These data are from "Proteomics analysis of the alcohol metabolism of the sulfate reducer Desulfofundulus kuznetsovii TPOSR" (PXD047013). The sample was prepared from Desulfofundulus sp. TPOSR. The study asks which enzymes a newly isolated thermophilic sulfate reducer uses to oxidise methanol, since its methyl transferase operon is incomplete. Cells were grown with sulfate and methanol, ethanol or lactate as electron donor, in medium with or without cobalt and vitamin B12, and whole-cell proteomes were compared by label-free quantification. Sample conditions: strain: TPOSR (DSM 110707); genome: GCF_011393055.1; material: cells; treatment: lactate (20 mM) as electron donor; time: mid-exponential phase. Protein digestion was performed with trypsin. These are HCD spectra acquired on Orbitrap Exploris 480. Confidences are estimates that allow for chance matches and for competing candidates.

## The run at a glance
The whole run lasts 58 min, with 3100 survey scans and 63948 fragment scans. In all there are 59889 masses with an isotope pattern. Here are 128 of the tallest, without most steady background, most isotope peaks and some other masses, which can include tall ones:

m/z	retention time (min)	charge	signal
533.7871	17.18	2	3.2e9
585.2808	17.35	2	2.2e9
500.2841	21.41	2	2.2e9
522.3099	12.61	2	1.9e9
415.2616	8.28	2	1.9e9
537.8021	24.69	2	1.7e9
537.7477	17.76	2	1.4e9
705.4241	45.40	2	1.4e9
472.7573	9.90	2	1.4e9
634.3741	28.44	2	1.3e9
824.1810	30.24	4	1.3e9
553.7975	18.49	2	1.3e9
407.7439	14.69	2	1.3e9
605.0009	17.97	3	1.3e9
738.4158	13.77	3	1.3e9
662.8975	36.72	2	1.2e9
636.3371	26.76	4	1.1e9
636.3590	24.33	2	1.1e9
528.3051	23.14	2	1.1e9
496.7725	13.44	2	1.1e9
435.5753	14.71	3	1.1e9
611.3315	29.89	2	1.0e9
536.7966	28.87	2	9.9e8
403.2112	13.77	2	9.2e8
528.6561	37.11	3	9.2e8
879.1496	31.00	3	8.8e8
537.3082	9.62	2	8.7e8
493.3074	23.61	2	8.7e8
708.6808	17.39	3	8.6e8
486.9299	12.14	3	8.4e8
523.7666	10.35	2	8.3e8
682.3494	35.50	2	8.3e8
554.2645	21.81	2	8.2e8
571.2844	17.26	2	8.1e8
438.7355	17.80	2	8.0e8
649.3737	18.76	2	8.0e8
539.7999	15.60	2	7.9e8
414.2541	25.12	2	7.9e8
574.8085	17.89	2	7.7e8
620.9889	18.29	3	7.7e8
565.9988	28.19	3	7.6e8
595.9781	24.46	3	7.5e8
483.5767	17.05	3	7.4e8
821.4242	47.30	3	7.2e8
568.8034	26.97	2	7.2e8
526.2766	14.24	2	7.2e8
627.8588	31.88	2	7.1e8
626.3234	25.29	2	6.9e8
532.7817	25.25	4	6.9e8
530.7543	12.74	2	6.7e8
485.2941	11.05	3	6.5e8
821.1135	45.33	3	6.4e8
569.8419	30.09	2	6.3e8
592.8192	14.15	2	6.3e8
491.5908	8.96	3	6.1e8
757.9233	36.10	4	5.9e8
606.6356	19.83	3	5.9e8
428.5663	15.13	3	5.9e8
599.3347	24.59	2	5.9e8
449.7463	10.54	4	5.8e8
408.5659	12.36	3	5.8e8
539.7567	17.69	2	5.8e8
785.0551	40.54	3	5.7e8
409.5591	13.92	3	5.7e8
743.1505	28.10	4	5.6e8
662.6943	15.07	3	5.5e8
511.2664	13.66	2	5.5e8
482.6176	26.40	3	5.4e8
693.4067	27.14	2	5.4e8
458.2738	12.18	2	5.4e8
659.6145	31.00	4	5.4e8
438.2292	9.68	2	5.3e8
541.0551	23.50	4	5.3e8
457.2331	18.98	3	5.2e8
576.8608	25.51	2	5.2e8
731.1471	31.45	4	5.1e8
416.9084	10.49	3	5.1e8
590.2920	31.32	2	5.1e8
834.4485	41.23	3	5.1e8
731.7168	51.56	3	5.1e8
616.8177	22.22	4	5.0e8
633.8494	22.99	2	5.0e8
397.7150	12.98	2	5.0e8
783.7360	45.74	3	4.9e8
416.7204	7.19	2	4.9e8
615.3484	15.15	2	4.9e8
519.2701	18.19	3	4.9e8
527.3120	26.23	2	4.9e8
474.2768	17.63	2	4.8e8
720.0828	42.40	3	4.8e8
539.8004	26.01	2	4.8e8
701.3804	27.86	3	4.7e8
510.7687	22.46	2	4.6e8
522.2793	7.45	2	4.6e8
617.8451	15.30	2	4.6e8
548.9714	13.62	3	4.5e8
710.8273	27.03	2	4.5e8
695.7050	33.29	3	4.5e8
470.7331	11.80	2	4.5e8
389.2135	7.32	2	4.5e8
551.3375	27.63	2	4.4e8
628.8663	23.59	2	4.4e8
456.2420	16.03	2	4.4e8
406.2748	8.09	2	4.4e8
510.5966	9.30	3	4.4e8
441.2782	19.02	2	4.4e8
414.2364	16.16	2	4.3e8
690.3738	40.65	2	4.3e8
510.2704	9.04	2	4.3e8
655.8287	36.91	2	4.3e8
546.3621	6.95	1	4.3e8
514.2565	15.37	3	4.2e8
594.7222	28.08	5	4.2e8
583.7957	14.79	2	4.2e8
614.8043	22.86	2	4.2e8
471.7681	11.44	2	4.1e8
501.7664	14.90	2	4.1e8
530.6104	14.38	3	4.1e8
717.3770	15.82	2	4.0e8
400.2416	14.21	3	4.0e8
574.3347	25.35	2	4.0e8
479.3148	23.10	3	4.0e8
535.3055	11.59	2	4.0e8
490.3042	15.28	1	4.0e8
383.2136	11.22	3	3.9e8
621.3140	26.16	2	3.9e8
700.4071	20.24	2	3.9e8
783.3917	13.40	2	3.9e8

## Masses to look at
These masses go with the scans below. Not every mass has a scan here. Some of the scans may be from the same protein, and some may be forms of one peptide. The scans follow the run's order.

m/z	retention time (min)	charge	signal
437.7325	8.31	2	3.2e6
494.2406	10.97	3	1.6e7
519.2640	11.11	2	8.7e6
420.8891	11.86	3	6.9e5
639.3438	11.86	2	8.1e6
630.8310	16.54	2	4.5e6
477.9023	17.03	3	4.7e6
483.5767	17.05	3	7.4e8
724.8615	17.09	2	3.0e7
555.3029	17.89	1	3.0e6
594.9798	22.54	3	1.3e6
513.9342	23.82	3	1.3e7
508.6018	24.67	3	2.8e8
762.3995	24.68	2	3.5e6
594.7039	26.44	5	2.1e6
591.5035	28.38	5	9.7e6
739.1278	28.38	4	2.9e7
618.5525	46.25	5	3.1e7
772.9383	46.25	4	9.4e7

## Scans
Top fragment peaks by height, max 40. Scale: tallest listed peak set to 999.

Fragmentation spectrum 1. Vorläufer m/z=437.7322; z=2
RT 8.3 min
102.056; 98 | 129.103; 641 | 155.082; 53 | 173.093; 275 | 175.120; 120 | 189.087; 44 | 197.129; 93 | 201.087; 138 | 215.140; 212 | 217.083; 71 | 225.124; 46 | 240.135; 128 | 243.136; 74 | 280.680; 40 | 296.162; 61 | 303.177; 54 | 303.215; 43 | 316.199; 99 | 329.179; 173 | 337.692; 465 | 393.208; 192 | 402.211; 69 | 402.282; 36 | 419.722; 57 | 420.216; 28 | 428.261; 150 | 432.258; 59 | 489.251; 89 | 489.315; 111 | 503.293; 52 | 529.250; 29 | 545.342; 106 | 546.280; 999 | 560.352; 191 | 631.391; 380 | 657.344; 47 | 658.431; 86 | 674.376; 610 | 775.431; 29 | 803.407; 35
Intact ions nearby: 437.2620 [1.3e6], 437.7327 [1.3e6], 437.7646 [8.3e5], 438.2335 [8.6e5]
Identified fragments: 175.120 [y1 +R] | 303.177 [y2 +Q] | 489.251 [y3 +W] | 546.280 [y4 +G] | 674.376 [y5 +K] | 337.692 [y5 2+] | 803.407 [y6 +E] | 402.211 [y6 2+] | 201.087 [b2 +AE] | 329.179 [b3 +K] | 529.250 [y4-NH3] | 657.344 [y5-NH3] | 393.208 [y6-H2O 2+] | 173.093 [a2] | 102.056 [immonium E]
Candidate peptides:
- AEKGWQR - very high

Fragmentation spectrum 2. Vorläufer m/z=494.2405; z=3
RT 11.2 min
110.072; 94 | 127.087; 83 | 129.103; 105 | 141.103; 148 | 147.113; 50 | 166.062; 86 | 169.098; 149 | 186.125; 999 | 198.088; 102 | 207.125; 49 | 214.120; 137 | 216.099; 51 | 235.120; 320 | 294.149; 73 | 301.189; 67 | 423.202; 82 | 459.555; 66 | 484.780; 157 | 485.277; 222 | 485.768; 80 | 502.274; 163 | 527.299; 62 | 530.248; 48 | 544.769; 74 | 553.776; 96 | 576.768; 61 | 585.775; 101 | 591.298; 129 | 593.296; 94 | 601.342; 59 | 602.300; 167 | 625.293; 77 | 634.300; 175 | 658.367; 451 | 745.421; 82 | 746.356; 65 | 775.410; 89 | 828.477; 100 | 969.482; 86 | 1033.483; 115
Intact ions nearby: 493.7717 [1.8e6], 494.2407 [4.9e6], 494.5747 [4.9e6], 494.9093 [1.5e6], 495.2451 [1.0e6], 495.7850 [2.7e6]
Identified fragments: 147.113 [y1 +K] | 294.149 [y2 +M[Oxidation]] | 1033.483 [y8] | 585.775 [y9 2+ +H] | 634.300 [y10 2+ +P] | 423.202 [y10 3+] | 214.120 [b2 +NV] | 129.103 [y1-H2O] | 591.298 [y4-H2O] | 969.482 [y8-CH4SO] | 553.776 [y9-CH4SO 2+] | 576.768 [y9-H2O 2+] | 602.300 [y10-CH4SO 2+] | 625.293 [y10-H2O 2+] | 186.125 [a2] | 530.248 [int PHTGH] | 110.072 [immonium H]
Candidate peptides:
- NVPHTGHEW[Oxidation]LM[Oxidation]K - very low

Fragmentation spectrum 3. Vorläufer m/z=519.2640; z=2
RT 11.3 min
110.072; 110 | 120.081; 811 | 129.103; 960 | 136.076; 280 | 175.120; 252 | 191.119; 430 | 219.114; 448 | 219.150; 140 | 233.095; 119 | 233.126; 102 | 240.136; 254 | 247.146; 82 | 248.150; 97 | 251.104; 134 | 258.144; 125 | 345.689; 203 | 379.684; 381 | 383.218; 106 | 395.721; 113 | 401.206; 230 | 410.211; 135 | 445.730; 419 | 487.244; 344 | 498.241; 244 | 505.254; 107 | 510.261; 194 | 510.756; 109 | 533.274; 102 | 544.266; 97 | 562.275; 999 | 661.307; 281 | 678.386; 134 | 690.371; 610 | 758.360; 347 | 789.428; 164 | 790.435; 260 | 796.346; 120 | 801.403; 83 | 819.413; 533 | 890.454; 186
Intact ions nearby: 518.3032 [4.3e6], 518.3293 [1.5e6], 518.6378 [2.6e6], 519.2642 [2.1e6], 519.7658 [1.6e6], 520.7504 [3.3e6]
Identified fragments: 175.120 [y1 +R] | 505.254 [y3 +W[Oxidation]Q] | 562.275 [y4 +G] | 690.371 [y5 +K] | 345.689 [y5 2+] | 819.413 [y6 +E] | 410.211 [y6 2+] | 890.454 [y7 +A] | 445.730 [y7 2+] | 219.114 [b2 +FA] | 533.274 [b5 +EKG] | 487.244 [y3-H2O] | 544.266 [y4-H2O] | 801.403 [y6-H2O] | 401.206 [y6-H2O 2+] | 191.119 [a2] | 510.261 [parent-H2O 2+] | 240.136 [int EK-H2O] | 258.144 [int EK] | 120.081 [immonium F]
Candidate peptides:
- FAEKGW[Oxidation]QR - moderate

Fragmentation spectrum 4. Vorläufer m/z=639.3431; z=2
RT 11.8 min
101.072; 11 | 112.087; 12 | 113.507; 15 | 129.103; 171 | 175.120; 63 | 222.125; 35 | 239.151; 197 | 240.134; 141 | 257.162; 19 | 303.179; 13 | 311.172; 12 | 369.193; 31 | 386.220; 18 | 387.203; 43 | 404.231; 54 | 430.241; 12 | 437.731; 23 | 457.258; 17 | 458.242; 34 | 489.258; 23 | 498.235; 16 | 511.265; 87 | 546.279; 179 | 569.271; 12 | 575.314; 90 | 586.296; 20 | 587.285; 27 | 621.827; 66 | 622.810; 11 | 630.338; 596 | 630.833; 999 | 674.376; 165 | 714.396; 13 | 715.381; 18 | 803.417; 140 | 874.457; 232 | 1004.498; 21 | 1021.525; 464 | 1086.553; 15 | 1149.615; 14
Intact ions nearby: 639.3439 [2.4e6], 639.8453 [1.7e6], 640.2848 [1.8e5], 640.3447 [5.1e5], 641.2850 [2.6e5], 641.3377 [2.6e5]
Against scan 1, the neutral mass is about 403.22 Da heavier. Shared peaks include scan 1's y1, y2, y3, y4, y5 and y6.
Identified fragments: 175.120 [y1 +R] | 303.179 [y2 +Q] | 489.258 [y3 +W] | 546.279 [y4 +G] | 674.376 [y5 +K] | 803.417 [y6 +E] | 874.457 [y7 +A] | 437.731 [y7 2+] | 1021.525 [y8 +F] | 511.265 [y8 2+] | 1149.615 [y9 +K] | 575.314 [y9 2+] | 257.162 [b2 +QK] | 404.231 [b3 +F] | 1004.498 [y8-NH3] | 239.151 [b2-H2O] | 240.134 [b2-NH3] | 386.220 [b3-H2O] | 387.203 [b3-NH3] | 457.258 [b4-H2O] | 458.242 [b4-NH3] | 586.296 [b5-H2O] | 587.285 [b5-NH3] | 714.396 [b6-H2O] | 715.381 [b6-NH3] | 101.072 [a1] | 630.338 [parent-H2O 2+] | 630.833 [parent-NH3 2+] | 112.087 [immonium R-NH3]
Candidate peptides:
- QKFAEKGWQR - very high

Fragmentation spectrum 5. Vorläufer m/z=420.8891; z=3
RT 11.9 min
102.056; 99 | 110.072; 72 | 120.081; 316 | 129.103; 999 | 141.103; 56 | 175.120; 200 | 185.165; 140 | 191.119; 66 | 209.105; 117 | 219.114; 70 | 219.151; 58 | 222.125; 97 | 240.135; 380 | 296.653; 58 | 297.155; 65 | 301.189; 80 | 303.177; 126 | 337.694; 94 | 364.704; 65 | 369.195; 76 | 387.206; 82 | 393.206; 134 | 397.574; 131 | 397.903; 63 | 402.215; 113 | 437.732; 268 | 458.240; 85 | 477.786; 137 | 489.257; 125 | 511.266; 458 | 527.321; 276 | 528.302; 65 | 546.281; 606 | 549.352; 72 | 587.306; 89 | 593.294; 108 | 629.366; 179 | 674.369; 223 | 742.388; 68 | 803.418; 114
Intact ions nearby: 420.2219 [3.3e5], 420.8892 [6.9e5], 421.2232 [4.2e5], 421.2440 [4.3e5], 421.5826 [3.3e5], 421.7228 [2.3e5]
Relative to scan 4, this peptide measures about 17.03 Da lighter. Shared peaks include that scan's y1, y2, y3, y4, y5, y6, y7 2+ and y8 2+. Moved by the same mass: scan 4's b2 to 240.135, b3 to 387.206.
Identified fragments: 175.120 [y1 +R] | 303.177 [y2 +Q] | 489.257 [y3 +W] | 546.281 [y4 +G] | 674.369 [y5 +K] | 337.694 [y5 2+] | 803.418 [y6 +E] | 402.215 [y6 2+] | 437.732 [y7 2+ +A] | 511.266 [y8 2+ +F] | 240.135 [b2 +[Gln->pyro-Glu]-QK] | 387.206 [b3 +F] | 458.240 [b4 +A] | 393.206 [y6-H2O 2+] | 222.125 [b2-H2O] | 369.195 [b3-H2O] | 191.119 [int FA-CO] | 219.114 [int FA] | 102.056 [immonium E] | 120.081 [immonium F]
Candidate peptides:
- [Gln->pyro-Glu]-QKFAEKGWQR - very high

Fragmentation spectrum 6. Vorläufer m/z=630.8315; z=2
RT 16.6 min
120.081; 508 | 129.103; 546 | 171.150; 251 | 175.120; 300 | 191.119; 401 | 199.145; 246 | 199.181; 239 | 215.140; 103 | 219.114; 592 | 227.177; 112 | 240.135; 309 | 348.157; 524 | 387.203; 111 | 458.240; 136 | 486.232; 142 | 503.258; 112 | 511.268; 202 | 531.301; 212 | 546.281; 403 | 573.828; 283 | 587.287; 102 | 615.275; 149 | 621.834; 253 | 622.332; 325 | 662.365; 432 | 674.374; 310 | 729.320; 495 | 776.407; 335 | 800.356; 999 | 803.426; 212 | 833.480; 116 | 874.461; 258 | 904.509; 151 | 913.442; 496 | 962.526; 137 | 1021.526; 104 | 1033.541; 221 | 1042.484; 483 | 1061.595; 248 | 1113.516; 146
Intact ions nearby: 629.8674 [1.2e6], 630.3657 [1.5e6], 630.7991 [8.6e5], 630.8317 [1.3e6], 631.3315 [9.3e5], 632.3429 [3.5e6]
Same neutral mass as scan 5, in a different charge state, but 5 min later. Shared peaks include that scan's b2, b3, b4, y1, y4, y5, y6 and y8 2+.
Identified fragments: 175.120 [y1 +R] | 546.281 [y4 +GWQ] | 674.374 [y5 +K] | 803.426 [y6 +E] | 874.461 [y7 +A] | 1021.526 [y8 +F] | 511.268 [y8 2+] | 240.135 [b2 +[Gln->pyro-Glu]-QK] | 387.203 [b3 +F] | 458.240 [b4 +A] | 587.287 [b5 +E] | 621.834 [parent-H2O 2+] | 348.157 [int FAE] | 120.081 [immonium F] | 622.332 [parent-H2O 2+ 13C]
Candidate peptides:
- [Gln->pyro-Glu]-QKFAEKGWQR - very high

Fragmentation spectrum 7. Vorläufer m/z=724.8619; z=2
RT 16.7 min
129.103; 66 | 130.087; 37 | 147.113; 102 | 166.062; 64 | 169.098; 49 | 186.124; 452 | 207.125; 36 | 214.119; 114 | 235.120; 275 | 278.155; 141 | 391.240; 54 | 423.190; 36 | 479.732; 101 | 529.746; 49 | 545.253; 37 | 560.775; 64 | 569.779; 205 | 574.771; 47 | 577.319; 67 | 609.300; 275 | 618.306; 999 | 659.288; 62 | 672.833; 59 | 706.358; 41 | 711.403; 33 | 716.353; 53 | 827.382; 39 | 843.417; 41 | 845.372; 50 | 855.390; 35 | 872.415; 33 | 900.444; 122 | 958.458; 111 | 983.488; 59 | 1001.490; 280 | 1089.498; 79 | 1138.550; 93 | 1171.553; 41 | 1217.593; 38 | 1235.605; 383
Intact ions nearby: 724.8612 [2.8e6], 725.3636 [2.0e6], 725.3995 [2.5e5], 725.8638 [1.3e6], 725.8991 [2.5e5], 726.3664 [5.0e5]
Identified fragments: 147.113 [y1 +K] | 278.155 [y2 +M] | 391.240 [y3 +L] | 577.319 [y4 +W] | 706.358 [y5 +E] | 843.417 [y6 +H] | 900.444 [y7 +G] | 1001.490 [y8 +T] | 1138.550 [y9 +H] | 569.779 [y9 2+] | 1235.605 [y10 +P] | 618.306 [y10 2+] | 214.119 [b2 +NV] | 529.746 [b9 2+] | 129.103 [y1-H2O] | 130.087 [y1-NH3] | 983.488 [y8-H2O] | 560.775 [y9-H2O 2+] | 1217.593 [y10-H2O] | 609.300 [y10-H2O 2+] | 186.124 [a2] | 716.353 [parent-NH3 2+] | 207.125 [int PH-CO] | 235.120 [int PH] | 659.288 [int PHTGHE]
Candidate peptides:
- NVPHTGHEWLMK - very high

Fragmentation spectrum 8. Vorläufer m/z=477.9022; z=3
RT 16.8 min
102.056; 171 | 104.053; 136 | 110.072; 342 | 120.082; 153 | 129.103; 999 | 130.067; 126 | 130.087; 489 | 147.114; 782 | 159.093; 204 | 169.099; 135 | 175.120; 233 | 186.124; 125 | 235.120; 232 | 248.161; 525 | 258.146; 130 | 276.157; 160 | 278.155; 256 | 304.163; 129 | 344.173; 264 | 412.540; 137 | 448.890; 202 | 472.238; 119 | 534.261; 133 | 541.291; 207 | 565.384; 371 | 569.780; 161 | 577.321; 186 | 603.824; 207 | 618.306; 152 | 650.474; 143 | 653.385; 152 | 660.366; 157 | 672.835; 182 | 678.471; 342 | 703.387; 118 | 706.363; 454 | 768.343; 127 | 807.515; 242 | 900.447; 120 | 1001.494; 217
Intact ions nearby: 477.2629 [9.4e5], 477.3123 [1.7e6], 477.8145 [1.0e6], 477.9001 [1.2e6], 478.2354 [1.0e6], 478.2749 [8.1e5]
Against scan 7, this peptide measures about 17.02 Da lighter. Recurring here: that scan's y1, y2, y4, y5, y7, y8, y9 2+ and y10 2+.
Identified fragments: 147.114 [y1 +K] | 278.155 [y2 +M] | 577.321 [y4 +WL] | 706.363 [y5 +E] | 900.447 [y7 +GH] | 1001.494 [y8 +T] | 569.780 [y9 2+ +H] | 618.306 [y10 2+ +P] | 412.540 [y10 3+] | 129.103 [y1-H2O] | 130.087 [y1-NH3] | 169.099 [a2] | 102.056 [immonium E] | 104.053 [immonium M] | 110.072 [immonium H] | 159.093 [immonium W]
Candidate peptides:
- N[Ammonia-loss]VPHTGHEWLMK - moderate

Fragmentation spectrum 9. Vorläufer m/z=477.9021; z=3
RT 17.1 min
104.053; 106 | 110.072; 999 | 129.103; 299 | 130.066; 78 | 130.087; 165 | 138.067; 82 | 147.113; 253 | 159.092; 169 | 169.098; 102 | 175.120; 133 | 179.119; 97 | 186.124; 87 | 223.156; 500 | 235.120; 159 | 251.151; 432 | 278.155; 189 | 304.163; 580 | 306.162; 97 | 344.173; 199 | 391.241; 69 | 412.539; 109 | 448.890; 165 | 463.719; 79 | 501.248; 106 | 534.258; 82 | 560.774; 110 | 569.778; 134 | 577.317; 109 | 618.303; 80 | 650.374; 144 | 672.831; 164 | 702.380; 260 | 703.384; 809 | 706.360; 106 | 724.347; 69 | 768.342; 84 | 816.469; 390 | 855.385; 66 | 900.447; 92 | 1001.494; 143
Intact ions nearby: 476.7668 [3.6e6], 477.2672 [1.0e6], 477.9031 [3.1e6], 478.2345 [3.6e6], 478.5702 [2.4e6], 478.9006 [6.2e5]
Compared with scan 7, this peptide measures about 17.02 Da lighter. Shared peaks include scan 7's y2, y3, y4, y5, y7, y8, y9 2+ and y10 2+.
Identified fragments: 147.113 [y1 +K] | 278.155 [y2 +M] | 391.241 [y3 +L] | 577.317 [y4 +W] | 706.360 [y5 +E] | 900.447 [y7 +GH] | 1001.494 [y8 +T] | 501.248 [y8 2+] | 569.778 [y9 2+ +H] | 618.303 [y10 2+ +P] | 412.539 [y10 3+] | 855.385 [b8] | 129.103 [y1-H2O] | 130.087 [y1-NH3] | 560.774 [y9-H2O 2+] | 169.098 [a2] | 104.053 [immonium M] | 110.072 [immonium H] | 159.092 [immonium W]
Candidate peptides:
- N[Ammonia-loss]VPHTGHEWLMK - moderate

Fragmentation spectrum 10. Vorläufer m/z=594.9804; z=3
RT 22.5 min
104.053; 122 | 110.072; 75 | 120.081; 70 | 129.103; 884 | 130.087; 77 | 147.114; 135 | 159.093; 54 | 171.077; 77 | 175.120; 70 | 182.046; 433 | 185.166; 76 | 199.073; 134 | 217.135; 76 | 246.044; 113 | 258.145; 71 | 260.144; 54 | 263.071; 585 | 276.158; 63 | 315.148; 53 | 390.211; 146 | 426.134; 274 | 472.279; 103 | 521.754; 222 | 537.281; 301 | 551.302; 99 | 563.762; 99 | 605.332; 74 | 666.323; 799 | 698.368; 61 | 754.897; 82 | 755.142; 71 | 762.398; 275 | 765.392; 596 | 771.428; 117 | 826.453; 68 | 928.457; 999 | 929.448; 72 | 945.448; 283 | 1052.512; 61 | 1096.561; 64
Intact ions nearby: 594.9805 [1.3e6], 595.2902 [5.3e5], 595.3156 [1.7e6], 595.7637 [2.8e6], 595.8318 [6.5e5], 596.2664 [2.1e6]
Identified fragments: 147.114 [y1 +K] | 276.158 [y2 +E] | 472.279 [y4 +PV] | 771.428 [y7 +GEL] | 1096.561 [y10 +STH] | 605.332 [y11 2+ +L] | 698.368 [y12 2+ +W] | 762.398 [y14 2+ +GA] | 826.453 [y15 2+ +K] | 551.302 [y15 3+] | 260.144 [b2 +MK] | 129.103 [y1-H2O] | 130.087 [y1-NH3] | 258.145 [y2-H2O] | 1052.512 [b10-NH3] | 104.053 [immonium M] | 110.072 [immonium H] | 159.093 [immonium W]
Candidate peptides:
- MKGAWLSTHGELPVEK - very high

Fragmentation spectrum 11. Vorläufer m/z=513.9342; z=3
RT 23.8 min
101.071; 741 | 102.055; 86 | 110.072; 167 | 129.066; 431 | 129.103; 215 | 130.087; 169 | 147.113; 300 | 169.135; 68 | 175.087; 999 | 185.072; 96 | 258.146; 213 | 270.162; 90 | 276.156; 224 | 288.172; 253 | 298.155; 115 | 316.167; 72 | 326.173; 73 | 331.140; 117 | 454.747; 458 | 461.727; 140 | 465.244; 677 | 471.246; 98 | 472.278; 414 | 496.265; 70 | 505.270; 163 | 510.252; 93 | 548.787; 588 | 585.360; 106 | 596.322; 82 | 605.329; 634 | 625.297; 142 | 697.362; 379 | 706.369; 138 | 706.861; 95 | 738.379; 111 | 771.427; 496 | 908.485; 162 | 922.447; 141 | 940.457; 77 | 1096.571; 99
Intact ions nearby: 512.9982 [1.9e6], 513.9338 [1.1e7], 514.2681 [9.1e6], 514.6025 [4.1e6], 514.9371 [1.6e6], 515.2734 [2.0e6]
Against scan 10, the neutral mass is about 243.14 Da lighter. Shared peaks include scan 10's y1, y2, y4, y7, y10 and y11 2+.
Identified fragments: 147.113 [y1 +K] | 276.156 [y2 +E] | 472.278 [y4 +PV] | 585.360 [y5 +L] | 771.427 [y7 +GE] | 908.485 [y8 +H] | 454.747 [y8 2+] | 505.270 [y9 2+ +T] | 1096.571 [y10 +S] | 548.787 [y10 2+] | 605.329 [y11 2+ +L] | 706.369 [y12 2+ +W[Oxidation]] | 471.246 [y12 3+] | 129.066 [b2 +GA] | 331.140 [b3 +W[Oxidation]] | 129.103 [y1-H2O] | 130.087 [y1-NH3] | 258.146 [y2-H2O] | 496.265 [y9-H2O 2+] | 596.322 [y11-H2O 2+] | 697.362 [y12-H2O 2+] | 101.071 [a2] | 288.172 [int W[Oxidation]L-CO] | 316.167 [int W[Oxidation]L] | 326.173 [int PVE] | 102.055 [immonium E] | 110.072 [immonium H]
Candidate peptides:
- GAW[Oxidation]LSTHGELPVEK - high

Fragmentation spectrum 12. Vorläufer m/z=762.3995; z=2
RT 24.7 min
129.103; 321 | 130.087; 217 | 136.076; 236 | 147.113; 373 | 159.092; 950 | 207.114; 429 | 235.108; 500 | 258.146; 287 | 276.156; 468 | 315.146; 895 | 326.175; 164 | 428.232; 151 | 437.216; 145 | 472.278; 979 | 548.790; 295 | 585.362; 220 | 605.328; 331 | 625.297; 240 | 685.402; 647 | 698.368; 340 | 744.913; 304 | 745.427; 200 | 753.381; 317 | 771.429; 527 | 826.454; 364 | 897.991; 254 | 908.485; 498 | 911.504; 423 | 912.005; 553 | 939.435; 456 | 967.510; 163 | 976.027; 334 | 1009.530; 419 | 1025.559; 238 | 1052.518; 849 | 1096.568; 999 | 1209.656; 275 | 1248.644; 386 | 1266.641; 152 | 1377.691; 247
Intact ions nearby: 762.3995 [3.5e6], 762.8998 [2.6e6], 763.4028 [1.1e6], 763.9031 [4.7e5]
Relative to scan 11, the neutral mass is about 16.00 Da lighter. The peaks in common include scan 11's y2, y4, y5, y7, y8, y10, y10 2+ and y11 2+. Shifted by that mass, divided by the ion's charge: scan 11's b3 to 315.146, y12 2+ to 698.368.
Identified fragments: 147.113 [y1 +K] | 276.156 [y2 +E] | 472.278 [y4 +PV] | 585.362 [y5 +L] | 771.429 [y7 +GE] | 908.485 [y8 +H] | 1009.530 [y9 +T] | 1096.568 [y10 +S] | 548.790 [y10 2+] | 1209.656 [y11 +L] | 605.328 [y11 2+] | 698.368 [y12 2+ +W] | 315.146 [b3 +GAW] | 428.232 [b4 +L] | 939.435 [b9] | 1052.518 [b10 +L] | 1248.644 [b12 +PV] | 1377.691 [b13 +E] | 129.103 [y1-H2O] | 130.087 [y1-NH3] | 258.146 [y2-H2O] | 326.175 [int PVE] | 437.216 [int HGEL] | 159.092 [immonium W]
Candidate peptides:
- GAWLSTHGELPVEK - very high

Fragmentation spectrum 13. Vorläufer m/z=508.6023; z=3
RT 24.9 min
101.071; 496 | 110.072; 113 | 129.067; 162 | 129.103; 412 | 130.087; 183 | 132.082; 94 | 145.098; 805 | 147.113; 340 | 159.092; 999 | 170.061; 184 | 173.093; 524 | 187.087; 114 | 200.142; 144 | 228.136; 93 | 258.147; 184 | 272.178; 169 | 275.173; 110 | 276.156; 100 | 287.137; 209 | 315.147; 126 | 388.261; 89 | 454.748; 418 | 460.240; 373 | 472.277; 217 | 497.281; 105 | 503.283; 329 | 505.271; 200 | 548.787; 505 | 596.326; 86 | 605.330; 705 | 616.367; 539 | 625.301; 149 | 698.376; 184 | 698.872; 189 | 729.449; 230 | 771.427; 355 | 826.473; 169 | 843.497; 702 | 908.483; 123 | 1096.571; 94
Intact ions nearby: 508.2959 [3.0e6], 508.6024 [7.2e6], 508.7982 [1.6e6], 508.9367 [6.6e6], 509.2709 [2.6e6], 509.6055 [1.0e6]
The same neutral mass as scan 12, in a different charge state and at about the same time. Shared peaks include that scan's y2, y4, y7, y8, y10, y10 2+, y11 2+ and y12 2+.
Identified fragments: 147.113 [y1 +K] | 276.156 [y2 +E] | 472.277 [y4 +PV] | 771.427 [y7 +GEL] | 908.483 [y8 +H] | 454.748 [y8 2+] | 505.271 [y9 2+ +T] | 1096.571 [y10 +S] | 548.787 [y10 2+] | 605.330 [y11 2+ +L] | 698.376 [y12 2+ +W] | 129.067 [b2 +GA] | 315.147 [b3 +W] | 129.103 [y1-H2O] | 130.087 [y1-NH3] | 258.147 [y2-H2O] | 596.326 [y11-H2O 2+] | 101.071 [a2] | 110.072 [immonium H] | 159.092 [immonium W] | 698.872 [y12 2+ 13C]
Candidate peptides:
- GAWLSTHGELPVEK - very high
Probably co-isolated: TANLLDLQK (2+), giving 173.093 [b2] | 275.173 [y2] | 287.137 [b3] | 503.283 [y4] | 616.367 [y5] | 729.449 [y6] | 843.497 [y7]

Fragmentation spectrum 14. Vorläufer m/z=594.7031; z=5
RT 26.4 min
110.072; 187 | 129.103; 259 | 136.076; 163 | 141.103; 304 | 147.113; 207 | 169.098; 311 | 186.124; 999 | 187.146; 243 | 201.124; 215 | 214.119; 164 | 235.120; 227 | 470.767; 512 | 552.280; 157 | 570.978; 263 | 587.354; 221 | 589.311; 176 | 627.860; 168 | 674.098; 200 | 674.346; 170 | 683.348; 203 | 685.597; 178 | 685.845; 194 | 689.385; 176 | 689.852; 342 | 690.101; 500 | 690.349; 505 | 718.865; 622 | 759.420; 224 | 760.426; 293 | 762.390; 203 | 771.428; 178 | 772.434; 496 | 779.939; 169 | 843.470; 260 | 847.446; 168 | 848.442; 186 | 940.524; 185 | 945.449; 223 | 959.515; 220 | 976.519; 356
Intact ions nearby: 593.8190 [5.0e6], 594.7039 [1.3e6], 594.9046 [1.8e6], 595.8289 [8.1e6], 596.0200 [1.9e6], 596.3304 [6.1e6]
Against scan 10, the neutral mass is about 1186.56 Da heavier. The peaks in common include that scan's y1, y7 and y14 2+.
Identified fragments: 147.113 [y1 +K] | 771.428 [y7] | 762.390 [y14 2+] | 214.119 [b2 +NV] | 129.103 [y1-H2O] | 689.852 [y12-NH3 2+] | 186.124 [a2] | 110.072 [immonium H] | 690.349 [y12-NH3 2+ 13C]
Candidate peptides:
- NVPHTGHEWLM[Oxidation]KGAWLSTHGELPVEK - low

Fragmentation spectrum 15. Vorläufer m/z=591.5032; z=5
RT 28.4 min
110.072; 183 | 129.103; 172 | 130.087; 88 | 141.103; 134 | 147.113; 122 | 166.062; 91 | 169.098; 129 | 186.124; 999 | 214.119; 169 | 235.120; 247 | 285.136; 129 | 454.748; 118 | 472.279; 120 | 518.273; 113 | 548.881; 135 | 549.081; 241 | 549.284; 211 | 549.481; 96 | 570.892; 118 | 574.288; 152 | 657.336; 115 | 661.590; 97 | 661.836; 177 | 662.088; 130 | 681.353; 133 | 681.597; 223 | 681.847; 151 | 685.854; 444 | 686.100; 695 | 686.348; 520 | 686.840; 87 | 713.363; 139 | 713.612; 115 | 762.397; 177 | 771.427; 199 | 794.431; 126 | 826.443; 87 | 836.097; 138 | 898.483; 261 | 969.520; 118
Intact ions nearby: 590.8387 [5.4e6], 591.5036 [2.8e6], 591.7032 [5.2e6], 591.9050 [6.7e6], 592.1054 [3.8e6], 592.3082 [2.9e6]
Relative to scan 10, this peptide measures about 1170.56 Da heavier. Shared peaks include scan 10's y1, y4, y7, y14 2+ and y15 2+.
Identified fragments: 147.113 [y1 +K] | 472.279 [y4 +PVE] | 771.427 [y7 +GEL] | 454.748 [y8 2+ +H] | 762.397 [y14 2+] | 826.443 [y15 2+ +K] | 836.097 [y22 3+] | 548.881 [y24 5+ +PH] | 214.119 [b2 +NV] | 549.284 [b5 +PHT] | 129.103 [y1-H2O] | 130.087 [y1-NH3] | 186.124 [a2] | 110.072 [immonium H] | 549.081 [y24 5+ 13C]
Candidate peptides:
- NVPHTGHEWLMKGAWLSTHGELPVEK - high

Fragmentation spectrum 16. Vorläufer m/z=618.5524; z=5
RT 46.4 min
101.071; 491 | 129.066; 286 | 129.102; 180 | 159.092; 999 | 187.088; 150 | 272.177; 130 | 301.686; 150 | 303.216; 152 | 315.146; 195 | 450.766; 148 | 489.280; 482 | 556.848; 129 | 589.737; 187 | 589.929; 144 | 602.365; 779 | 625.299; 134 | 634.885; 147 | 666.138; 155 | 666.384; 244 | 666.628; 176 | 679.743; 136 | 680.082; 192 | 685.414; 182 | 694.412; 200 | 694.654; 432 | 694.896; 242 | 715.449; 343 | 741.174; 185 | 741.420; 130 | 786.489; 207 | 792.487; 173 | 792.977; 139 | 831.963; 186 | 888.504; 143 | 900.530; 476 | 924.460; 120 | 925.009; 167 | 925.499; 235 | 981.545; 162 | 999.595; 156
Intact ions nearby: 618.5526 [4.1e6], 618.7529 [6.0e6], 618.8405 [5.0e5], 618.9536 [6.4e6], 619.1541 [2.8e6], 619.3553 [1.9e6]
Identified fragments: 303.216 [y2 +KR] | 489.280 [y4 +GE] | 602.365 [y5 +I] | 301.686 [y5 2+] | 715.449 [y6 +I] | 786.489 [y7 +A] | 900.530 [y8 +N] | 450.766 [y8 2+] | 999.595 [y9 +V] | 556.848 [y10 2+ +L] | 634.885 [y12 2+ +GV] | 685.414 [y13 2+ +T] | 792.487 [y15 2+ +TL] | 679.743 [y19 3+] | 129.066 [b2 +GA] | 315.146 [b3 +W] | 101.071 [a2] | 159.092 [immonium W] | 680.082 [y19 3+ 13C]
Candidate peptides:
- GAWLSTHGELPVEKTLTGVLVNAIIGEKR - very high

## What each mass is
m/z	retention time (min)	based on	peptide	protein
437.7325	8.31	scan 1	AEKGWQR	sulfate adenylyltransferase (A0A1M6L4S9)
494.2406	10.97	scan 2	NVPHTGHEW[Oxidation]LM[Oxidation]K (only a guess)	sulfate adenylyltransferase (A0A1M6L4S9), if the peptide is right
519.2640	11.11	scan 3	FAEKGW[Oxidation]QR (uncertain)	sulfate adenylyltransferase (A0A1M6L4S9), if the peptide is right
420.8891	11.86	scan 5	[Gln->pyro-Glu]-QKFAEKGWQR	sulfate adenylyltransferase (A0A1M6L4S9)
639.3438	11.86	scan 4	QKFAEKGWQR	sulfate adenylyltransferase (A0A1M6L4S9)
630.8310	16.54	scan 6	[Gln->pyro-Glu]-QKFAEKGWQR	sulfate adenylyltransferase (A0A1M6L4S9)
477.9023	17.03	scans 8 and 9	N[Ammonia-loss]VPHTGHEWLMK (uncertain)	sulfate adenylyltransferase (A0A1M6L4S9), if the peptide is right
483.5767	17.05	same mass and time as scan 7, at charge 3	NVPHTGHEWLMK	sulfate adenylyltransferase (A0A1M6L4S9)
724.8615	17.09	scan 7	NVPHTGHEWLMK	sulfate adenylyltransferase (A0A1M6L4S9)
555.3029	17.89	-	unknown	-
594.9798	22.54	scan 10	MKGAWLSTHGELPVEK	sulfate adenylyltransferase (A0A1M6L4S9)
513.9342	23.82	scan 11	GAW[Oxidation]LSTHGELPVEK	sulfate adenylyltransferase (A0A1M6L4S9)
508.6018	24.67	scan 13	GAWLSTHGELPVEK	sulfate adenylyltransferase (A0A1M6L4S9)
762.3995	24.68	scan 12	GAWLSTHGELPVEK	sulfate adenylyltransferase (A0A1M6L4S9)
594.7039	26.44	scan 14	NVPHTGHEWLM[Oxidation]KGAWLSTHGELPVEK (uncertain)	sulfate adenylyltransferase (A0A1M6L4S9), if the peptide is right
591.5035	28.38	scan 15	NVPHTGHEWLMKGAWLSTHGELPVEK	sulfate adenylyltransferase (A0A1M6L4S9)
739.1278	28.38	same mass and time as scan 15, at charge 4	NVPHTGHEWLMKGAWLSTHGELPVEK	sulfate adenylyltransferase (A0A1M6L4S9)
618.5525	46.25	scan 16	GAWLSTHGELPVEKTLTGVLVNAIIGEKR	sulfate adenylyltransferase (A0A1M6L4S9)
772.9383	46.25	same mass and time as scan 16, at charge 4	GAWLSTHGELPVEKTLTGVLVNAIIGEKR	sulfate adenylyltransferase (A0A1M6L4S9)

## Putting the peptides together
- Scans 1, 4, 5, 6, 7, 10, 11, 12, 13, 15 and 16: 7 peptides of sulfate adenylyltransferase (SAMN02745219_03055, A0A1M6L4S9, Desulfofundulus thermosubterraneus). These scans cover residues 179-188 and 196-236 of its 420 residues. Scans 2, 3, 8, 9 and 14 may belong here too.